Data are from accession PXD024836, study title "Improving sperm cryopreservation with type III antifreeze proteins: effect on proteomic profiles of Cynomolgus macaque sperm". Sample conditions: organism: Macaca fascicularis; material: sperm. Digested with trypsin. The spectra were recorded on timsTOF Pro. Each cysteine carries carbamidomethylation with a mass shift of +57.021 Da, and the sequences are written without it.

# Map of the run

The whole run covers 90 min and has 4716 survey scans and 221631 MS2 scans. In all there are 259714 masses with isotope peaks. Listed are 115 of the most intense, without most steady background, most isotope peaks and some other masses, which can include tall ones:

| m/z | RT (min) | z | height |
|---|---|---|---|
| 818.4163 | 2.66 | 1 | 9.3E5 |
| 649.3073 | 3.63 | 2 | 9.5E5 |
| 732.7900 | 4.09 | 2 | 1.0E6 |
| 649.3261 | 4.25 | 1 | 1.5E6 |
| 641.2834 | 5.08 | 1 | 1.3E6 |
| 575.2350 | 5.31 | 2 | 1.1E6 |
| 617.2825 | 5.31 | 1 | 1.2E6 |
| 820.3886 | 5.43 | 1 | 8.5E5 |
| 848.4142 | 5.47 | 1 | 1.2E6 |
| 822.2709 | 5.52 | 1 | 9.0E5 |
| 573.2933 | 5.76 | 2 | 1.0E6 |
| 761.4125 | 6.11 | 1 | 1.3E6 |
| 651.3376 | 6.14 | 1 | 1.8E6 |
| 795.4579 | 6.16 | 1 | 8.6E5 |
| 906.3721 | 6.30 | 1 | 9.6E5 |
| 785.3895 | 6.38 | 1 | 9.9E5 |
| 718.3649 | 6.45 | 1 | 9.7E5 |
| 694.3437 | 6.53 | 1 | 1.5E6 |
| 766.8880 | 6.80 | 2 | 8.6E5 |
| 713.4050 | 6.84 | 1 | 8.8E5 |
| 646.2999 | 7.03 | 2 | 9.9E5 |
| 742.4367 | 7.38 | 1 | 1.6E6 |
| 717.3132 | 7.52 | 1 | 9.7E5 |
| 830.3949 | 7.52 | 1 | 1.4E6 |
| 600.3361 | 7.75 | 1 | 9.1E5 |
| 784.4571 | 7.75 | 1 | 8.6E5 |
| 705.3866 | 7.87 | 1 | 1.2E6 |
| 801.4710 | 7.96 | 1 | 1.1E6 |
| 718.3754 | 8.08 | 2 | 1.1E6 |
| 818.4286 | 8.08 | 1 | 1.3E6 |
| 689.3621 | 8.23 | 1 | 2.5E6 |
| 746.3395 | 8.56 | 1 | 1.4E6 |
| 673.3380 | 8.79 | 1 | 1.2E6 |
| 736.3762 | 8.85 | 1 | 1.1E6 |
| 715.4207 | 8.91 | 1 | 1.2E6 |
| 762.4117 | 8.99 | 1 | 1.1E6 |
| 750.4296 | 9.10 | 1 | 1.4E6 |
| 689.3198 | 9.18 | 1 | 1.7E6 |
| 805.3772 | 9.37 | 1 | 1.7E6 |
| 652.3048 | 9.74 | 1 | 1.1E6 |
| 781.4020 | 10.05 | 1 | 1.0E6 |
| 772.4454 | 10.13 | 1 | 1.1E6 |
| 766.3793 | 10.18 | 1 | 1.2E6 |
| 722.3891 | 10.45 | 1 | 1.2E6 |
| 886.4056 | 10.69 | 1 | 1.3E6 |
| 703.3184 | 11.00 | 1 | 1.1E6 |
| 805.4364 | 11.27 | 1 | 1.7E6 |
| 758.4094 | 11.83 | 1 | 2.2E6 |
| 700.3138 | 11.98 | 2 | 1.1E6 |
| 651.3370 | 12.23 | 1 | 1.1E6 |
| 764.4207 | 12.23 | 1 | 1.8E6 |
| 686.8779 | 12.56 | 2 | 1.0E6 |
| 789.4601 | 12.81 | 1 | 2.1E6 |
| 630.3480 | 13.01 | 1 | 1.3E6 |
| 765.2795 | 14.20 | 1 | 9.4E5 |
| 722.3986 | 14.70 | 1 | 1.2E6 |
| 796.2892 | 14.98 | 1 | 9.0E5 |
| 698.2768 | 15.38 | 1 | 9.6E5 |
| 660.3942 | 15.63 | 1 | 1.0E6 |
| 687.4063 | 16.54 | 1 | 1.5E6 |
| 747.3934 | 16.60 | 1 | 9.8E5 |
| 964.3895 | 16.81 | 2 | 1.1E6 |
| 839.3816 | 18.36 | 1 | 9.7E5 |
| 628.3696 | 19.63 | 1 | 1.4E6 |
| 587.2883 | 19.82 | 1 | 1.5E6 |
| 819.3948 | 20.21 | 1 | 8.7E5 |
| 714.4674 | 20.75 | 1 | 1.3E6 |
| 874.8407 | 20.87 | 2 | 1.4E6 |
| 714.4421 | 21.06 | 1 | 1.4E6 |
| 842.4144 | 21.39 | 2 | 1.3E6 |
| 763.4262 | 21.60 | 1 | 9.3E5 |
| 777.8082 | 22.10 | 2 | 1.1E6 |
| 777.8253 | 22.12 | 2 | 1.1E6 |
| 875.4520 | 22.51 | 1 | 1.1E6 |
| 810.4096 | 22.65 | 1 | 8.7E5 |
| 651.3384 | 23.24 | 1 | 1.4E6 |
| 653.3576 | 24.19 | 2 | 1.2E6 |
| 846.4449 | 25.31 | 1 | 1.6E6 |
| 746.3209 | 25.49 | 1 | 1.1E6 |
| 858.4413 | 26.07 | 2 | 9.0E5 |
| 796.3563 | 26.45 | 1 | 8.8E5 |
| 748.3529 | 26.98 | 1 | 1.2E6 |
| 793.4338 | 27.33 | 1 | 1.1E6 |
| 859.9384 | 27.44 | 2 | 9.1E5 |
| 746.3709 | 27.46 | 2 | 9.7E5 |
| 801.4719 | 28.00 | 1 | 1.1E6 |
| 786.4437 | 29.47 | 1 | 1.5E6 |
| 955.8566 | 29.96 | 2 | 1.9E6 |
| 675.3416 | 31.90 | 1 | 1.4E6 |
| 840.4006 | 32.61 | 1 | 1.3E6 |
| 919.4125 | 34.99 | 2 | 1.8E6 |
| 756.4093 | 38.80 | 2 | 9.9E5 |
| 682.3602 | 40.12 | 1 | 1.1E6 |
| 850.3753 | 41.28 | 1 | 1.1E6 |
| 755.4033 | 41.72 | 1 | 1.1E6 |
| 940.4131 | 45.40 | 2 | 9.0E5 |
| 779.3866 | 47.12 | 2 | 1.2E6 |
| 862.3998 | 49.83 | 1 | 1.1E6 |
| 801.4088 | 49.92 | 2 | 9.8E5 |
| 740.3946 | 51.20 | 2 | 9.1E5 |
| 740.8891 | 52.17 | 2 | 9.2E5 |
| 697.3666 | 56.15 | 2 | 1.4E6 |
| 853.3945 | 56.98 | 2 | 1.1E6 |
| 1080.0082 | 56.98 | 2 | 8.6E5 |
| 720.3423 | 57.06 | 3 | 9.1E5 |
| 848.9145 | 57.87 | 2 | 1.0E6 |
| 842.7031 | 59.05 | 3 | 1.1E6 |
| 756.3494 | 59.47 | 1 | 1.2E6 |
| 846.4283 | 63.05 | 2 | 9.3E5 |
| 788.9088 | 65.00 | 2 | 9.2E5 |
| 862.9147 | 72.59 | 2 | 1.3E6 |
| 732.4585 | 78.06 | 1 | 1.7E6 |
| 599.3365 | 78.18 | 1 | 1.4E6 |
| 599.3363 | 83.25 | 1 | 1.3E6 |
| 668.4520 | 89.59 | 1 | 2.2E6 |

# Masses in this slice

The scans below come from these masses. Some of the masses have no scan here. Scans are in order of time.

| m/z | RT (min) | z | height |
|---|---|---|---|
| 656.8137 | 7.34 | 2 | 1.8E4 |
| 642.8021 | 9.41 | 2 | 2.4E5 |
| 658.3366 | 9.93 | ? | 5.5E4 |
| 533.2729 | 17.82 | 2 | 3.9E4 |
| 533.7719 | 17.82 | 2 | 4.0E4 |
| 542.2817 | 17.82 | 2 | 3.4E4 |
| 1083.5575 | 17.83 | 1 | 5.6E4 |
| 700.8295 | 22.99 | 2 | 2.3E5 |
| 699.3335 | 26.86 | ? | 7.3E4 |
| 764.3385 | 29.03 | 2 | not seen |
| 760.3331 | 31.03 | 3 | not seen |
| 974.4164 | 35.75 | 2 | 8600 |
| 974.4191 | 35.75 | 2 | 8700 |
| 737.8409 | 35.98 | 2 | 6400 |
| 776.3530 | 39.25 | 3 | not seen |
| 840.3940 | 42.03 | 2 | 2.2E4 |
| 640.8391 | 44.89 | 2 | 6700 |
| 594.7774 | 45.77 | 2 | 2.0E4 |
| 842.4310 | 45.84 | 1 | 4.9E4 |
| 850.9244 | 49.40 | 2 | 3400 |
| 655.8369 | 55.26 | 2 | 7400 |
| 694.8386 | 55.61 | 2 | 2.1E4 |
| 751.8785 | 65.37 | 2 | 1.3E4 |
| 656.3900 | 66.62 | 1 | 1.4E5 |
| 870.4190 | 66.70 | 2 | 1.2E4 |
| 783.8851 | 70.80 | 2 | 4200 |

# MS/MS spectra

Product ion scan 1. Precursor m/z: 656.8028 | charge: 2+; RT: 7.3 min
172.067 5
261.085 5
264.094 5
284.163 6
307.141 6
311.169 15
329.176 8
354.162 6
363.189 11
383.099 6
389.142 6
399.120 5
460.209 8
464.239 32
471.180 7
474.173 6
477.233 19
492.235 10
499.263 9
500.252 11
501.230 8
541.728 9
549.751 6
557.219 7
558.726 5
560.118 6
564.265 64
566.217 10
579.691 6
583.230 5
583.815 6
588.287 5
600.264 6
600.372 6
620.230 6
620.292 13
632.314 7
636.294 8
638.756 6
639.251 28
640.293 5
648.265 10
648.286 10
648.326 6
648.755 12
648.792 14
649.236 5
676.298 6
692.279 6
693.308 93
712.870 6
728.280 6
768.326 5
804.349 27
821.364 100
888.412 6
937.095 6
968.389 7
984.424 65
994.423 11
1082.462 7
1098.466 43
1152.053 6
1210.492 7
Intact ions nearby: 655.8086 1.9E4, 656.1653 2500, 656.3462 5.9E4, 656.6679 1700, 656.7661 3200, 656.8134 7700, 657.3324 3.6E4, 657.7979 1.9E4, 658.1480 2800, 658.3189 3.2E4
Identified fragments:
y_3	363.189
y_4	477.233
y_5	564.265
y_6	693.308
y_7	821.364
y_8	984.424
y_9	1098.466
y_10++	600.264
b_3	329.176
b_4	492.235
b_5	620.292
y_4-NH3	460.209
y_7-NH3	804.349
b_3-H2O	311.169
prec-NH3++	648.286
prec-NH3++ isotope	648.792
Top hit: LTNYQESNTSR
P(correct): 0.99

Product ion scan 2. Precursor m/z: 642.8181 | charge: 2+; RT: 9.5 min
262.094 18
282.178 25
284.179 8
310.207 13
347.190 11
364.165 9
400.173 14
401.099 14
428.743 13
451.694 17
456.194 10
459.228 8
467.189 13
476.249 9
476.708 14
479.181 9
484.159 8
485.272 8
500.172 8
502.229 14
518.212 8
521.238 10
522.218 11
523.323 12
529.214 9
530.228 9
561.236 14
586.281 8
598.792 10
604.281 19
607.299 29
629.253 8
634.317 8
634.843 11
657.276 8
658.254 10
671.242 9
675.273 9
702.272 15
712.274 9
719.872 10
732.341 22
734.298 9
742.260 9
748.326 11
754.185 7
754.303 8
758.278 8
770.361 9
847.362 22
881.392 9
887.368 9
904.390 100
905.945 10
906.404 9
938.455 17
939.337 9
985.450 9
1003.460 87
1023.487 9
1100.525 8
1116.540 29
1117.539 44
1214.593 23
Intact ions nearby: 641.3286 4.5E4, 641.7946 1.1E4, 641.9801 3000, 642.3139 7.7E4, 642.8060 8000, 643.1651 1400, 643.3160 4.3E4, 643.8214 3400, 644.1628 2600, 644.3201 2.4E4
Identified fragments:
y_3	347.190
y_5	604.281
y_6	732.341
y_7	847.362
y_8	904.390
y_9	1003.460
y_9++	502.229
y_10	1116.540
y_11++	607.299
b_3	282.178
b_9	938.455
y_5-H2O	586.281
y_8-NH3	887.368
y_9-H2O	985.450
y_11-NH3++	598.792
prec-NH3++	634.317
internal PIV	310.207
Top hit: APIVGDQEQAEK
P(correct): 0.99

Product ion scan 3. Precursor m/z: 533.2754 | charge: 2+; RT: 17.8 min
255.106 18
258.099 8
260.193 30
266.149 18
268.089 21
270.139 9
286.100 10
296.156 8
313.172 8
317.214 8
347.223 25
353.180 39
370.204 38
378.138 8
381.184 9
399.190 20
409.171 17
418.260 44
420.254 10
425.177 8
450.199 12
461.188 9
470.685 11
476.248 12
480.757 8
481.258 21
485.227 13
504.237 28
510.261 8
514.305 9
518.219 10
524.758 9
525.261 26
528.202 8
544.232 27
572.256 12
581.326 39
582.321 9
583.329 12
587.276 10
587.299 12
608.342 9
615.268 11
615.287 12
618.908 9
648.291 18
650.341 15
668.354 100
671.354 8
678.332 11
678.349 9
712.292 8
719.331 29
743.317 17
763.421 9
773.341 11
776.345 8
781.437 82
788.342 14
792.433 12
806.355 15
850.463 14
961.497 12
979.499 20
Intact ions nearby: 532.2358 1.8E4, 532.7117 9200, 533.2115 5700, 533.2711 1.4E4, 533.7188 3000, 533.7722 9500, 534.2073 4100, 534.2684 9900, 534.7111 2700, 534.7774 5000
Identified fragments:
y_2	260.193
y_3	347.223
y_4	418.260
y_5	581.326
y_6	668.354
y_7	781.437
y_8	850.463
b_5	485.227
b_6	648.291
b_7	719.331
b_8	806.355
y_6-H2O	650.341
y_7-H2O	763.421
y_9-NH3	961.497
y_9-H2O++	480.757
y_9-NH3++	481.258
b_3-NH3	268.089
b_4-NH3	381.184
b_8-H2O	788.342
prec-NH3++	524.758
Top hit: SQS[-18.0106]LSYASLK
P(correct): 0.60
Close rivals: S[-18.0106]QSLSYASLK [0.30]

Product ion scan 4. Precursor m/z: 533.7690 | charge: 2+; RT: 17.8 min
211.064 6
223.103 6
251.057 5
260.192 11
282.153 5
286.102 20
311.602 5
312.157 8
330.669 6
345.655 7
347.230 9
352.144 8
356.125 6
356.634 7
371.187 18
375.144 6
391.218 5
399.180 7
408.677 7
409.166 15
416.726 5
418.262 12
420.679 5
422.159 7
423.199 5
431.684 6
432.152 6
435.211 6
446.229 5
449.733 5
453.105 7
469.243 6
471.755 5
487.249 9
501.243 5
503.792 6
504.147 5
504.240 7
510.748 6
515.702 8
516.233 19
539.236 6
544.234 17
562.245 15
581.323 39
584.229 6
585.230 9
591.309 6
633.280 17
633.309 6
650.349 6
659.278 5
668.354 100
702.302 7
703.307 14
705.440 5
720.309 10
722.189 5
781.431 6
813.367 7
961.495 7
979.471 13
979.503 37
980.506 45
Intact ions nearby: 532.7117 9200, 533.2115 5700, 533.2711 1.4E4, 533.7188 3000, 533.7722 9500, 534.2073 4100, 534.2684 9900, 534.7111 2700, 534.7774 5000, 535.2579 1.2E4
Identified fragments:
y_2	260.192
y_3	347.230
y_4	418.262
y_5	581.323
y_6	668.354
y_7	781.431
y_7++	391.218
y_9	979.503
b_3	286.102
b_4	399.180
b_7	720.309
y_6-H2O	650.349
y_9-H2O	961.495
b_7-H2O	702.302
b_7-NH3	703.307
a_4	371.187
internal SYAS	409.166
y_9 isotope	980.506
Top hit: SQ[-17.0265]SLSYASLK
P(correct): 0.70

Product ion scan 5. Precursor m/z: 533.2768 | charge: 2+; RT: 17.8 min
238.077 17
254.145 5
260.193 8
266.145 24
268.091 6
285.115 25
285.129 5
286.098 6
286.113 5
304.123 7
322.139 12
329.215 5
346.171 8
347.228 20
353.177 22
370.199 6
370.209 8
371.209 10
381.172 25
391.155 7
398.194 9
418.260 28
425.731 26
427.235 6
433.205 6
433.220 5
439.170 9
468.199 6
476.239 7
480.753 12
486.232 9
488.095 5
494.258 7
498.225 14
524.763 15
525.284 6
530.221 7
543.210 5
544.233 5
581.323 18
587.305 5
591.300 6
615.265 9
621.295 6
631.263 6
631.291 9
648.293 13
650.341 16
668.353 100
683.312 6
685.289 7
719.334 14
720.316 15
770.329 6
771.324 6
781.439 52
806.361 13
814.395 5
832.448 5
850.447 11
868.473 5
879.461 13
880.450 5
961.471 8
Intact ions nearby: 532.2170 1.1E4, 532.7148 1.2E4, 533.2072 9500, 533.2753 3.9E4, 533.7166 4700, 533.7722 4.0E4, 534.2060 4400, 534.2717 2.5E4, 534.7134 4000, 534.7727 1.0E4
Identified fragments:
y_2	260.193
y_3	347.228
y_4	418.260
y_5	581.323
y_6	668.353
y_7	781.439
y_8	850.447
y_8++	425.731
b_3	285.115
b_4	398.194
b_6	648.293
b_7	719.334
b_8	806.361
y_3-H2O	329.215
y_6-H2O	650.341
y_8-H2O	832.448
y_9-NH3	961.471
y_9-H2O++	480.753
b_3-NH3	268.091
b_4-NH3	381.172
b_5-NH3	468.199
b_6-NH3	631.263
prec-NH3++	524.763
internal S[-18.0106]LSY	433.205
Top hit: SQS[-18.0106]LSYASLK
P(correct): 0.65
Close rivals: S[-18.0106]QSLSYASLK [0.25]

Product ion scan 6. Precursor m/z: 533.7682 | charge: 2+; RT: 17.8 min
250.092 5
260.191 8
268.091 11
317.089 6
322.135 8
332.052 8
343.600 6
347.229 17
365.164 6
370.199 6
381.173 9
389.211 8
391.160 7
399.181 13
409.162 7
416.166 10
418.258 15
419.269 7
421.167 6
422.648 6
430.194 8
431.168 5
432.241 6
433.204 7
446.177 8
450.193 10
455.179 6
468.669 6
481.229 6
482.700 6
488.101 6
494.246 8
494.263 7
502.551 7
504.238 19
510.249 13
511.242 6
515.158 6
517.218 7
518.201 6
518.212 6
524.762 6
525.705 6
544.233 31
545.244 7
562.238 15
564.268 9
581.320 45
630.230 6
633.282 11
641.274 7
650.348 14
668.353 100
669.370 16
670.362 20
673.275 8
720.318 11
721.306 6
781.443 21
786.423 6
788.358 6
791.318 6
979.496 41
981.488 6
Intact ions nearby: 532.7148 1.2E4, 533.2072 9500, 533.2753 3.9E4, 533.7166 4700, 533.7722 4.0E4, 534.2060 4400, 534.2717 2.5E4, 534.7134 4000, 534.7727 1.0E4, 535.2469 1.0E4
Identified fragments:
y_2	260.191
y_3	347.229
y_4	418.258
y_5	581.320
y_6	668.353
y_7	781.443
y_9	979.496
b_4	399.181
b_7	720.318
y_6-H2O	650.348
b_3-H2O	268.091
b_4-H2O	381.173
prec-H2O++	524.762
internal SYA	322.135
Top hit: SQ[-17.0265]SLSYASLK
P(correct): 0.70

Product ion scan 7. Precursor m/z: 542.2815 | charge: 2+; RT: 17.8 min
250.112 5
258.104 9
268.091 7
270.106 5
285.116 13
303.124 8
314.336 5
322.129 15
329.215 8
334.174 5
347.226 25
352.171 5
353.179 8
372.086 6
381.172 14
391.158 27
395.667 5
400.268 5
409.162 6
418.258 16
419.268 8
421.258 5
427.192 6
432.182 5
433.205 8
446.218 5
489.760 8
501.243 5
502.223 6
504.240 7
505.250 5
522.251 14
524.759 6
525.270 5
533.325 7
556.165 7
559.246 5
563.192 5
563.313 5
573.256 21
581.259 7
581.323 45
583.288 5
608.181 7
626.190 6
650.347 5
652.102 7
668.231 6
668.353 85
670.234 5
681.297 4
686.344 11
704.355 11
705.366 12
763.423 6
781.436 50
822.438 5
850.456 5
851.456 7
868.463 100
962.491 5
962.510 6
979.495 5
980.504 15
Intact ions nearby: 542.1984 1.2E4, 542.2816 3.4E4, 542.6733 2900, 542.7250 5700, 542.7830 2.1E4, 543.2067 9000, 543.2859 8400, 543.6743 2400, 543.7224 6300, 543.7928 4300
Identified fragments:
y_3	347.226
y_4	418.258
y_5	581.323
y_6	668.353
y_7	781.436
y_8	868.463
b_3	303.124
y_3-H2O	329.215
y_5-H2O	563.313
y_6-H2O	650.347
y_7-H2O	763.423
y_8-H2O	850.456
y_8-NH3	851.456
y_9-NH3	979.495
y_9-H2O++	489.760
b_3-H2O	285.116
Top hit: SQSLSYASLK
P(correct): 0.99

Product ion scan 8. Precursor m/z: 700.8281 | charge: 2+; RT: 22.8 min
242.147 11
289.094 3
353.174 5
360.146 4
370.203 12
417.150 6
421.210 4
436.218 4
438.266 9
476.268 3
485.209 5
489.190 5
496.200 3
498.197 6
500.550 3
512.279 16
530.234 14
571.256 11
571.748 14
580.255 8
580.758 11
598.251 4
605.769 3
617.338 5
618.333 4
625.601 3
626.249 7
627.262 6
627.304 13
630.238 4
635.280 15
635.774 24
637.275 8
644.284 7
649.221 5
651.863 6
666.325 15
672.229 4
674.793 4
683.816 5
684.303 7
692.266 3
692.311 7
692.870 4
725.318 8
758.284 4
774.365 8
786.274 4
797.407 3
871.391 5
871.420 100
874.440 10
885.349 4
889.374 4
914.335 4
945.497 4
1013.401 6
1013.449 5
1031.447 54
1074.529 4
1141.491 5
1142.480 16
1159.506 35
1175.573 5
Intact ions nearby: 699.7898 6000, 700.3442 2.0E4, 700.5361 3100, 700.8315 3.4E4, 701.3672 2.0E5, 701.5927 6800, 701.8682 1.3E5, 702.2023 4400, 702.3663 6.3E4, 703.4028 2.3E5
Identified fragments:
y_4	512.279
y_5	627.304
y_7	871.420
y_7++	436.218
y_8	1031.447
y_9	1159.506
y_9++	580.255
y_10++	644.284
b_2	242.147
b_3	370.203
b_4	530.234
b_7	889.374
y_8-H2O	1013.449
y_9-H2O	1141.491
y_9-NH3	1142.480
y_9-H2O++	571.256
y_9-NH3++	571.748
y_10-H2O++	635.280
y_10-NH3++	635.774
b_3-NH3	353.174
prec-NH3++	692.311
internal QC	289.094
internal QQC	417.150
internal PFDE	489.190
internal PFDEH	626.249
internal PFDEHV	725.318
y_9++ isotope	580.758
Top hit: LQQCPFDEHVK
P(correct): 0.99

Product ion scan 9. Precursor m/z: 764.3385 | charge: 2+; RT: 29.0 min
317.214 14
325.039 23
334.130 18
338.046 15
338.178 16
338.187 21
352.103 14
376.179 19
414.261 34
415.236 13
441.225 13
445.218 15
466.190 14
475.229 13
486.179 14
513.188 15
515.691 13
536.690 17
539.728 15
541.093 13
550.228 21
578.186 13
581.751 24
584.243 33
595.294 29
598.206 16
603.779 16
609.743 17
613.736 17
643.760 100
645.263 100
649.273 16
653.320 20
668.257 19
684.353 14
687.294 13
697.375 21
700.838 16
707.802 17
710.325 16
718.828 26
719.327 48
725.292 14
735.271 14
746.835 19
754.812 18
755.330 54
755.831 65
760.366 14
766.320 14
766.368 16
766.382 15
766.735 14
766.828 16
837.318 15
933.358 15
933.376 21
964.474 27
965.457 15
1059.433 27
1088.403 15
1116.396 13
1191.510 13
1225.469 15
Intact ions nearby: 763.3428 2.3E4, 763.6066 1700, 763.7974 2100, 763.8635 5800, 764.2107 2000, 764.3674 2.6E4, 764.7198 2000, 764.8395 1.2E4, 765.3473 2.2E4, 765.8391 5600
Identified fragments: none
Top hit: no confident match

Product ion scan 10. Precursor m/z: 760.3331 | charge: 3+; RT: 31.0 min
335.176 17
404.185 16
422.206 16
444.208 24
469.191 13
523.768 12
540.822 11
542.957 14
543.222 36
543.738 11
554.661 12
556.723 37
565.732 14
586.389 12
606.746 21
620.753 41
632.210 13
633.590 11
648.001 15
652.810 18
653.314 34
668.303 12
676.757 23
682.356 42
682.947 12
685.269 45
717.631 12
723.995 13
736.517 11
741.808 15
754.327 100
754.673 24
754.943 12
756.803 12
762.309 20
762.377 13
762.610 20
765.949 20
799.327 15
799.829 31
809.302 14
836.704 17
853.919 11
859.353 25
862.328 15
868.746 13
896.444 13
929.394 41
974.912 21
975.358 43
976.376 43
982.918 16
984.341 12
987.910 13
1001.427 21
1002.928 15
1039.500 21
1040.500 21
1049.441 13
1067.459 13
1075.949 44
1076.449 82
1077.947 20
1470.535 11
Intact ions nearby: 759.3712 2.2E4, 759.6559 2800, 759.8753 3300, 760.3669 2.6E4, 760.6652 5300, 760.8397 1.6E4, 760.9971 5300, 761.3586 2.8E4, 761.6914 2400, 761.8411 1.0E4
Identified fragments:
y_3	335.176
y_4	422.206
y_6	682.356
y_9	1039.500
y_11++	652.810
y_16++	982.918
y_18++	1075.949
b_4	444.208
b_8	975.358
b_9++	556.723
b_10++	620.753
b_11++	685.269
b_12++	741.808
b_13++	799.327
b_15++	929.394
b_17++	1001.427
y_4-H2O	404.185
y_18-NH3++	1067.459
b_11-NH3++	676.757
prec-H2O+++	754.327
prec-NH3+++	754.673
y_9 isotope	1040.500
y_18++ isotope	1076.449
Top hit: KGEEQCQDHQELDFISGMK
P(correct): 0.99

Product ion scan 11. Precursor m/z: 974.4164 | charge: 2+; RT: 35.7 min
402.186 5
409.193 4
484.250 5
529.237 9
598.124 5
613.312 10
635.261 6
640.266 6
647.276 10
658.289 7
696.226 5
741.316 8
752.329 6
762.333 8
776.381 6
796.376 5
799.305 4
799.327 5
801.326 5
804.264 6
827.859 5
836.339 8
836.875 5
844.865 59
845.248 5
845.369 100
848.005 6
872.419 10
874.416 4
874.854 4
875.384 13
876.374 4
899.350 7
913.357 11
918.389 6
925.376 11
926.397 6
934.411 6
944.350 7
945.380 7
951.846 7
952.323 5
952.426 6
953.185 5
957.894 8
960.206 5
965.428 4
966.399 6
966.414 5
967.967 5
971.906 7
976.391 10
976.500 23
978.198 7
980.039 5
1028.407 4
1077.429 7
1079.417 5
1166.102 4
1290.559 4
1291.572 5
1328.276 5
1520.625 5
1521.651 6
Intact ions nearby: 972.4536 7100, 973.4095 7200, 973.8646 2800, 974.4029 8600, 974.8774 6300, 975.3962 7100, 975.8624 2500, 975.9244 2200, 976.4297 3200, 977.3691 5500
Identified fragments:
y_6	799.327
y_7	913.357
y_10	1290.559
y_12	1520.625
y_14++	844.865
b_5	529.237
b_6	658.289
b_8	872.419
y_12-NH3++	752.329
b_6-H2O	640.266
b_7-H2O	741.316
prec-H2O++	965.428
internal PATETI	613.312
y_14++ isotope	845.369
y_10 isotope	1291.572
Top hit: VCPATETIYNDEFCTK
P(correct): 0.90

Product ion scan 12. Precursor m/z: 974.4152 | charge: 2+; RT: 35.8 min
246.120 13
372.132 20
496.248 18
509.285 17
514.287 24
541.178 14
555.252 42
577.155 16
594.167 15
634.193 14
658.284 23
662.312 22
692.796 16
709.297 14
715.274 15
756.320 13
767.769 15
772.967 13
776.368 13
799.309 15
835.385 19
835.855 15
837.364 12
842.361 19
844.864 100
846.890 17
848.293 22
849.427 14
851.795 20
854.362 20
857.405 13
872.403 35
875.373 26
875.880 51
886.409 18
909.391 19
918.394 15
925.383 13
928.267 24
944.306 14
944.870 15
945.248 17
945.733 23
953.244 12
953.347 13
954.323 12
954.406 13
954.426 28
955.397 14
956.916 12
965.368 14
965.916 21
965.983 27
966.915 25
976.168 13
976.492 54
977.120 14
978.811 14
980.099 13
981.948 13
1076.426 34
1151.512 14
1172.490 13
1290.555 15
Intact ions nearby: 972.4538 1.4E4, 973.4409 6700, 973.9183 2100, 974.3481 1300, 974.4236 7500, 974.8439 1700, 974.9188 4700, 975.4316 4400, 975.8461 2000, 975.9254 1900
Same precursor as scan 11 and at about the same time. Shared peaks include that scan's b_6, b_8, y_6, y_10 and y_14++.
Identified fragments:
y_4	555.252
y_6	799.309
y_8	1076.426
y_10	1290.555
y_14++	844.864
b_6	658.284
b_8	872.403
y_9-NH3	1172.490
y_14-H2O++	835.855
prec-NH3++	965.916
Top hit: VCPATETIYNDEFCTK
P(correct): 0.90

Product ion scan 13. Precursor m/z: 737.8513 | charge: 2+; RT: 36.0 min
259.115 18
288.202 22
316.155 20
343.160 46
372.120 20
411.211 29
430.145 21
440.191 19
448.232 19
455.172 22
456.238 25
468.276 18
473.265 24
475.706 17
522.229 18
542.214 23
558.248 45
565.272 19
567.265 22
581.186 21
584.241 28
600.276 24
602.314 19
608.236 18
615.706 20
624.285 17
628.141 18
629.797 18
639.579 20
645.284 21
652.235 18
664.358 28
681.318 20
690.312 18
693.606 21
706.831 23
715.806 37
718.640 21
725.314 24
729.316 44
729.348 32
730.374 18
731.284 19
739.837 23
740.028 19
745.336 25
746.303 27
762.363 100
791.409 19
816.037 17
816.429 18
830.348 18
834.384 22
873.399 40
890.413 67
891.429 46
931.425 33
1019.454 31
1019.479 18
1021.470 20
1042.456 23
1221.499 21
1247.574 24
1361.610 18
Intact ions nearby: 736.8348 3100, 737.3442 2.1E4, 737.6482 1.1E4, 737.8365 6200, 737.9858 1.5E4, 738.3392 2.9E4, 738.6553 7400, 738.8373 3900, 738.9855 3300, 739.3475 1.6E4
Identified fragments:
y_2	288.202
y_5	762.363
y_6	890.413
y_7	1019.479
y_9	1247.574
y_9++	624.285
y_10	1361.610
y_10++	681.318
b_3	343.160
b_4	456.238
y_5-NH3	745.336
y_6-NH3	873.399
b_5-H2O	567.265
prec-NH3++	729.348
Top hit: INDLEQCQWIR
P(correct): 0.99

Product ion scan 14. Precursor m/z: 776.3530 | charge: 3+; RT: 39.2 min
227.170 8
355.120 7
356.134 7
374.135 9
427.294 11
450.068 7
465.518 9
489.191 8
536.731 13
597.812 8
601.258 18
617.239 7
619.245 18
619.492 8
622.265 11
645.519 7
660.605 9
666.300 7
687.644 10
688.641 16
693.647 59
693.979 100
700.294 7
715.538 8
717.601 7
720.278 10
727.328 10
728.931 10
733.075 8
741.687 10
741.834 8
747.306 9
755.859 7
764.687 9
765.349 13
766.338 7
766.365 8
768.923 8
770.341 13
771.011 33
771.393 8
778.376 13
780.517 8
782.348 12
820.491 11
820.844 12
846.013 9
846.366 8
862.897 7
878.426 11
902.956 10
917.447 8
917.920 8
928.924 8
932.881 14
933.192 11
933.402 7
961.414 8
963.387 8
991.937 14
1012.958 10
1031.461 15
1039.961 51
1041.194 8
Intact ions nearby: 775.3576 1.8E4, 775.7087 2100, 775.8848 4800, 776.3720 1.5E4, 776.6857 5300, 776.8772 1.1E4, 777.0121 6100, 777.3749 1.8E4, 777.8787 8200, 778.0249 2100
Identified fragments:
y_6	765.349
y_7	878.426
y_17++	1039.961
b_8	961.414
y_15-H2O++	917.920
y_17-NH3++	1031.461
b_6-H2O	700.294
prec-H2O+++	770.341
Top hit: FTPEENKDYSHTLTCVTER
P(correct): 0.60

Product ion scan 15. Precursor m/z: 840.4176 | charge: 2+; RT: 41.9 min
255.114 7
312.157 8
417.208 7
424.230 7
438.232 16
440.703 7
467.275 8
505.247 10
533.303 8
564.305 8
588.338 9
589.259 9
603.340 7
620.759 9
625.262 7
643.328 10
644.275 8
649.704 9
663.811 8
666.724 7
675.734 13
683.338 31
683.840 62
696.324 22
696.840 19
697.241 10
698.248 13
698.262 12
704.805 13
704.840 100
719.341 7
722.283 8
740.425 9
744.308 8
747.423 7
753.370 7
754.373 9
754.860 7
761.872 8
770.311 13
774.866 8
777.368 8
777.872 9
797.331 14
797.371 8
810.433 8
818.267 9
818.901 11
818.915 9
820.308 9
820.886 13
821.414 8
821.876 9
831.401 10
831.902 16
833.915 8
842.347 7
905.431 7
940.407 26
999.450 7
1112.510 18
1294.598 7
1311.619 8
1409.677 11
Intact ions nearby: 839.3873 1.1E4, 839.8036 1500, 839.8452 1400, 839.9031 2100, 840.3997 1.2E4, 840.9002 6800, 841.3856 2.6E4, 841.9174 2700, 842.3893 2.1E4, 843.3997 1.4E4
Identified fragments:
y_8	940.407
y_11	1311.619
y_12++	704.840
b_7	740.425
y_11-NH3	1294.598
y_12-NH3++	696.324
b_5-H2O	438.232
prec-H2O++	831.401
prec-NH3++	831.902
Top hit: ASIPSIK[+43.0058]YCLDNGAK
P(correct): 0.40

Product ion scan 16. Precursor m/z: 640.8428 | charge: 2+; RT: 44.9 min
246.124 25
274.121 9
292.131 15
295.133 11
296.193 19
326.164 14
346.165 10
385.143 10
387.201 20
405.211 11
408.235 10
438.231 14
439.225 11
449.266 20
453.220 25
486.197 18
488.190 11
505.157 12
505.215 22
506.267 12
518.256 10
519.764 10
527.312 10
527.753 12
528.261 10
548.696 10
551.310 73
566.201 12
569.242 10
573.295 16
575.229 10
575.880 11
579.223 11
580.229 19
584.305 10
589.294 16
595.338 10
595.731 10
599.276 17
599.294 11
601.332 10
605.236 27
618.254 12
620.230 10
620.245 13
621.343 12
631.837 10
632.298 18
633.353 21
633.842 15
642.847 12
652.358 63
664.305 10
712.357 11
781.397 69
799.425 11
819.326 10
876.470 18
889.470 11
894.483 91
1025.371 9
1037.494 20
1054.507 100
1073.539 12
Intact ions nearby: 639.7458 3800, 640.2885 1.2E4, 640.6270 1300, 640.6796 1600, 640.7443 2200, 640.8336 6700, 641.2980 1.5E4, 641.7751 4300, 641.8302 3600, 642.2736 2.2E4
Identified fragments:
y_3	438.231
y_4	551.310
y_5	652.358
y_6	781.397
y_7	894.483
y_8	1054.507
y_8++	527.753
y_9++	584.305
b_3	387.201
y_7-H2O	876.470
y_7-NH3++	439.225
y_8-NH3	1037.494
b_6-H2O	712.357
prec-H2O++	631.837
internal IYQ	405.211
Top hit: LLCLETIYQK
P(correct): 0.99

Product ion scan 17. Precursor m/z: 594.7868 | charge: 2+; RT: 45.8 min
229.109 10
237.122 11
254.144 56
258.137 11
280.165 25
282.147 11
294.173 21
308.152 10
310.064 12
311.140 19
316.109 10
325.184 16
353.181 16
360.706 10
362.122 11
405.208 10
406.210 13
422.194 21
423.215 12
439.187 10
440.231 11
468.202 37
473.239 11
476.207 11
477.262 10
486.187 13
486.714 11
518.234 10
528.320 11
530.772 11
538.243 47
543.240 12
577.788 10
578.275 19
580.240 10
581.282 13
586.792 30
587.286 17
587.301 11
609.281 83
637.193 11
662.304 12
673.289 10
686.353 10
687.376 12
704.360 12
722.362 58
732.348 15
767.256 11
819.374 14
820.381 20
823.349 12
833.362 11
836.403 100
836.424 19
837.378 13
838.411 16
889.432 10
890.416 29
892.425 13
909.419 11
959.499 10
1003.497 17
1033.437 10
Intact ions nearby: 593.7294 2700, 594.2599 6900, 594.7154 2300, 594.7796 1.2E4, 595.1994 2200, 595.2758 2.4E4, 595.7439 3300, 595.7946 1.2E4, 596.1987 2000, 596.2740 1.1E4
Identified fragments:
y_3	423.215
y_4	538.243
y_5	609.281
y_6	722.362
y_7	836.424
b_3	282.147
b_4	353.181
y_3-H2O	405.208
y_6-H2O	704.360
y_7-NH3	819.374
y_8-H2O	889.432
y_8-NH3	890.416
y_9-NH3	1003.497
a_3	254.144
a_4	325.184
internal ADE	316.109
Top hit: AD[-18.0106]IANLADEFK
P(correct): 0.85

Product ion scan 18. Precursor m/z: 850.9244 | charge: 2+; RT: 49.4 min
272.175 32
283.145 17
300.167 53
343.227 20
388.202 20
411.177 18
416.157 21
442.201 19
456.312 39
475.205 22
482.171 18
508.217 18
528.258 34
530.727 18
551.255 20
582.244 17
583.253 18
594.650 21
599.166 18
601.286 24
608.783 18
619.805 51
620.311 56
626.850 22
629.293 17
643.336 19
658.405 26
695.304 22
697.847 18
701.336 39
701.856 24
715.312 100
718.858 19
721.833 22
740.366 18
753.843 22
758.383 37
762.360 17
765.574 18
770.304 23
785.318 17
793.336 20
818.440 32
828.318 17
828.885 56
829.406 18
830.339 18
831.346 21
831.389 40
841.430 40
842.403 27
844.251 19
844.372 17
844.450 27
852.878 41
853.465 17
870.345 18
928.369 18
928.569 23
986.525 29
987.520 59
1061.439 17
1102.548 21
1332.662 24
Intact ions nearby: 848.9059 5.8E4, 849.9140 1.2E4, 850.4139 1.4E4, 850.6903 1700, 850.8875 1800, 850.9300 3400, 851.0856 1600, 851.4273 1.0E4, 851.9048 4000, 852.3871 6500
Identified fragments:
y_4	456.312
y_6	658.405
y_7	818.440
y_9	986.525
y_11++	619.805
y_12++	701.336
b_2	300.167
b_5	715.312
b_7++	442.201
a_2	272.175
prec-NH3++	842.403
y_11++ isotope	620.311
Top hit: LWYHDPACTTPVLK
P(correct): 0.55

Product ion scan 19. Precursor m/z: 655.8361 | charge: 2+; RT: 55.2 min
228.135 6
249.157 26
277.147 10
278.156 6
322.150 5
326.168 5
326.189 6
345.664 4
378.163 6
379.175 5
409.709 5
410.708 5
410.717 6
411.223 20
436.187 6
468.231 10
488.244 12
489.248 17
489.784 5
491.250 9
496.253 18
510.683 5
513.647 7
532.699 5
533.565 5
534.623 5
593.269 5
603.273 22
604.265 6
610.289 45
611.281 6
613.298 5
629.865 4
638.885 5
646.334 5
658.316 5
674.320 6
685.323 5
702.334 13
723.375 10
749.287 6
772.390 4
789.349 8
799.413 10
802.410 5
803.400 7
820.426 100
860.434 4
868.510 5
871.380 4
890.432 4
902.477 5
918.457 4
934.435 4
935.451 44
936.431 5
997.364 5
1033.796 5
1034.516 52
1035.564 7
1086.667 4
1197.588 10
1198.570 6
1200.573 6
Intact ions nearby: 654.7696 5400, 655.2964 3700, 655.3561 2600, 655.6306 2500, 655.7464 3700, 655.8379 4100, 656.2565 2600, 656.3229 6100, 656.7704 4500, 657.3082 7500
Identified fragments:
y_3	496.253
y_4	610.289
y_5	723.375
y_6	820.426
y_6++	410.717
y_7	935.451
y_7++	468.231
y_8	1034.516
y_9	1197.588
b_2	277.147
b_4	491.250
y_4-NH3	593.269
y_6-NH3	803.400
a_2	249.157
internal DPI	326.168
internal YVD	378.163
internal PINY	488.244
internal PINYW	674.320
Top hit: LYVDPINYWK
P(correct): 0.99

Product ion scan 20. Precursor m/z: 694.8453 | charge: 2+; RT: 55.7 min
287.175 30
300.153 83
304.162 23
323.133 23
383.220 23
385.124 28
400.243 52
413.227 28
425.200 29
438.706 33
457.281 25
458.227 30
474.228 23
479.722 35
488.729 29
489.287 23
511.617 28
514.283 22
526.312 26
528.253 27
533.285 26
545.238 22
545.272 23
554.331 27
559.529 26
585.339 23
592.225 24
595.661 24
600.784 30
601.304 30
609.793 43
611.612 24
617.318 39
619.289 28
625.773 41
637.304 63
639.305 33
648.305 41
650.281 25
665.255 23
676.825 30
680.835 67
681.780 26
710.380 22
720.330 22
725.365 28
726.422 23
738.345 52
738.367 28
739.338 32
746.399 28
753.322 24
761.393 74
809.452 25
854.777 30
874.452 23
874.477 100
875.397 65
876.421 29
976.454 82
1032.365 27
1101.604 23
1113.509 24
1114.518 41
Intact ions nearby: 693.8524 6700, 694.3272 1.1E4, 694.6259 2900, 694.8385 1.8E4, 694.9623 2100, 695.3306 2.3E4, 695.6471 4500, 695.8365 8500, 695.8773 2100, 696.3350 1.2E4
Identified fragments:
y_2	304.162
y_4	637.304
y_5	738.345
y_7	976.454
y_7++	488.729
y_8++	545.272
y_9++	609.793
b_3	300.153
b_5	514.283
y_4-H2O	619.289
y_7-H2O++	479.722
y_9-H2O++	600.784
Top hit: AVEITHTFWER
P(correct): 0.99

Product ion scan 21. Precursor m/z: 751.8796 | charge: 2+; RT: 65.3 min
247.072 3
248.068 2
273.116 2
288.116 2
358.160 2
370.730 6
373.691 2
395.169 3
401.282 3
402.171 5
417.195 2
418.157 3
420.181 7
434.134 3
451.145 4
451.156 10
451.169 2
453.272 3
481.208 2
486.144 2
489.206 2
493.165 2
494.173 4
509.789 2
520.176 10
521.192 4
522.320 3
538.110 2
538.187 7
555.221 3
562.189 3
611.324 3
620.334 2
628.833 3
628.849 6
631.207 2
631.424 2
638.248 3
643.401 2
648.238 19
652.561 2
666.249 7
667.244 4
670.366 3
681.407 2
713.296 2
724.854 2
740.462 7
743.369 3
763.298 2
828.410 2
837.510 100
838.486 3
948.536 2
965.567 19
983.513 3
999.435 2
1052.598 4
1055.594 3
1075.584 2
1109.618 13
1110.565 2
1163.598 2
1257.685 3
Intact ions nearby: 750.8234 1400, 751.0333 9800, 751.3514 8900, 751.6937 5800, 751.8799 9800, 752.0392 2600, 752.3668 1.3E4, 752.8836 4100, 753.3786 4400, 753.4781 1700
Identified fragments:
y_3	401.282
y_5	643.401
y_6	740.462
y_6++	370.730
y_7	837.510
y_8	965.567
y_9	1052.598
y_10	1109.618
y_11++	628.849
b_2	247.072
b_4	451.156
b_5	538.187
b_6	666.249
b_7	763.298
y_8-NH3	948.536
y_11-NH3++	620.334
b_5-H2O	520.176
b_6-H2O	648.238
a_6	638.248
prec-NH3++	743.369
internal GSQ	273.116
internal FGSQ	420.181
Top hit: DMFGSQPPLELIR
P(correct): 0.99

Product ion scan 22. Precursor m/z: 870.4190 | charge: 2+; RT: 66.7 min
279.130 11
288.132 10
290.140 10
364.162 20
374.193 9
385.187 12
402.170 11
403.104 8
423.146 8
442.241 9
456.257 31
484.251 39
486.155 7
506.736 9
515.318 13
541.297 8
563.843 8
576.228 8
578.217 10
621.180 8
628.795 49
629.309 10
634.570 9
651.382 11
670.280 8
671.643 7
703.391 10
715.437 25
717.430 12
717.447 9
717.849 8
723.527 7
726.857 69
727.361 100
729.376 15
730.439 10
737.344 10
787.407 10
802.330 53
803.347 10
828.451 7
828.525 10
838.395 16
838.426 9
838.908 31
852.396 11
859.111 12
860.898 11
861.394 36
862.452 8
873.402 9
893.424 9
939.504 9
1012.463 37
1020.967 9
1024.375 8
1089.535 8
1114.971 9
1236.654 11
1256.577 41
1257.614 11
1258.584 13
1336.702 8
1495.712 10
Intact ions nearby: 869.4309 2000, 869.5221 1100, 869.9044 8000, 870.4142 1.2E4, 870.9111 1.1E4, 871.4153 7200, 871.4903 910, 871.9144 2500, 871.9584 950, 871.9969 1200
Identified fragments:
y_3	364.162
y_5	576.228
y_7	802.330
y_9	1012.463
y_9++	506.736
y_11	1256.577
y_11++	628.795
y_13++	726.857
b_3	288.132
b_4	385.187
b_5	484.251
y_13-H2O++	717.849
a_5	456.257
internal PVPFPI	651.382
y_13++ isotope	727.361
Top hit: MGVPVPFPIPEPDGCK
P(correct): 0.90

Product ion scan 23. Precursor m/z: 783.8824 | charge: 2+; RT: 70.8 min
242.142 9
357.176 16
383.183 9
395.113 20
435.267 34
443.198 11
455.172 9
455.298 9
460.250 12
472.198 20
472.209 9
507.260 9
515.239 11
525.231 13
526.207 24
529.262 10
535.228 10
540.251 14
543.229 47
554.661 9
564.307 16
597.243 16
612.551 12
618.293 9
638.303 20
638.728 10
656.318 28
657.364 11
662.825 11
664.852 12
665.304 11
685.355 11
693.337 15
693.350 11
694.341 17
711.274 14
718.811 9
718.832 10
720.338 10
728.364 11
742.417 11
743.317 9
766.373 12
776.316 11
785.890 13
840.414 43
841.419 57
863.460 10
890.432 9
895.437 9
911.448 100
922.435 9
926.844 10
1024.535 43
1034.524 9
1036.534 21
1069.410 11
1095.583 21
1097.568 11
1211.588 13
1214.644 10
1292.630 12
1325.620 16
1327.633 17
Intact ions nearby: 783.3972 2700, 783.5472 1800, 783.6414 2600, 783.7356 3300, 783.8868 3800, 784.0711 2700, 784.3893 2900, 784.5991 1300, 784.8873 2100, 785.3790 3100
Identified fragments:
y_3	435.267
y_4	564.307
y_5	693.350
y_6	840.414
y_7	911.448
y_8	1024.535
y_9	1095.583
y_11	1325.620
b_3	357.176
b_4	472.198
b_5	543.229
b_6	656.318
y_12-NH3++	718.832
b_4-NH3	455.172
b_5-H2O	525.231
b_5-NH3	526.207
b_6-H2O	638.303
a_5	515.239
Top hit: LQDDALAFEEFLR
P(correct): 0.99

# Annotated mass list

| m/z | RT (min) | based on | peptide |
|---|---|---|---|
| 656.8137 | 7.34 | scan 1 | LTNYQESNTSR |
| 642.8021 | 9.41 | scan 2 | APIVGDQEQAEK |
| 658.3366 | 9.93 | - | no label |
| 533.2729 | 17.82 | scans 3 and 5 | SQS[-18.0106]LSYASLK (site uncertain) |
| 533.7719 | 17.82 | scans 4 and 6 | SQ[-17.0265]SLSYASLK (uncertain) |
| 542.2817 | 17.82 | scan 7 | SQSLSYASLK |
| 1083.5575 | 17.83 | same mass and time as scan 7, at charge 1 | SQSLSYASLK |
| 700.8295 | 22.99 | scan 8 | LQQCPFDEHVK |
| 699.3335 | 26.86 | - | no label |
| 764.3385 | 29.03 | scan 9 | no label |
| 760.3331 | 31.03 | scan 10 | KGEEQCQDHQELDFISGMK |
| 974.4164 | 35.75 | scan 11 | VCPATETIYNDEFCTK |
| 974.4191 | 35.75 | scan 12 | VCPATETIYNDEFCTK |
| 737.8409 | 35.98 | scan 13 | INDLEQCQWIR |
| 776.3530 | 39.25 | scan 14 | FTPEENKDYSHTLTCVTER (uncertain) |
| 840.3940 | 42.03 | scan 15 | ASIPSIK[+43.0058]YCLDNGAK (only a guess) |
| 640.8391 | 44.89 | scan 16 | LLCLETIYQK |
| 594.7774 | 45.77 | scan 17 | AD[-18.0106]IANLADEFK |
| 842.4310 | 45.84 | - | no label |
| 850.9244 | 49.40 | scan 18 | LWYHDPACTTPVLK (uncertain) |
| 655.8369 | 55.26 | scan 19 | LYVDPINYWK |
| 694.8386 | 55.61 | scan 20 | AVEITHTFWER |
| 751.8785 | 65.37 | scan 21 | DMFGSQPPLELIR |
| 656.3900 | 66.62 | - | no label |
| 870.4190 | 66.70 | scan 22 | MGVPVPFPIPEPDGCK |
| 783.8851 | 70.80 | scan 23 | LQDDALAFEEFLR |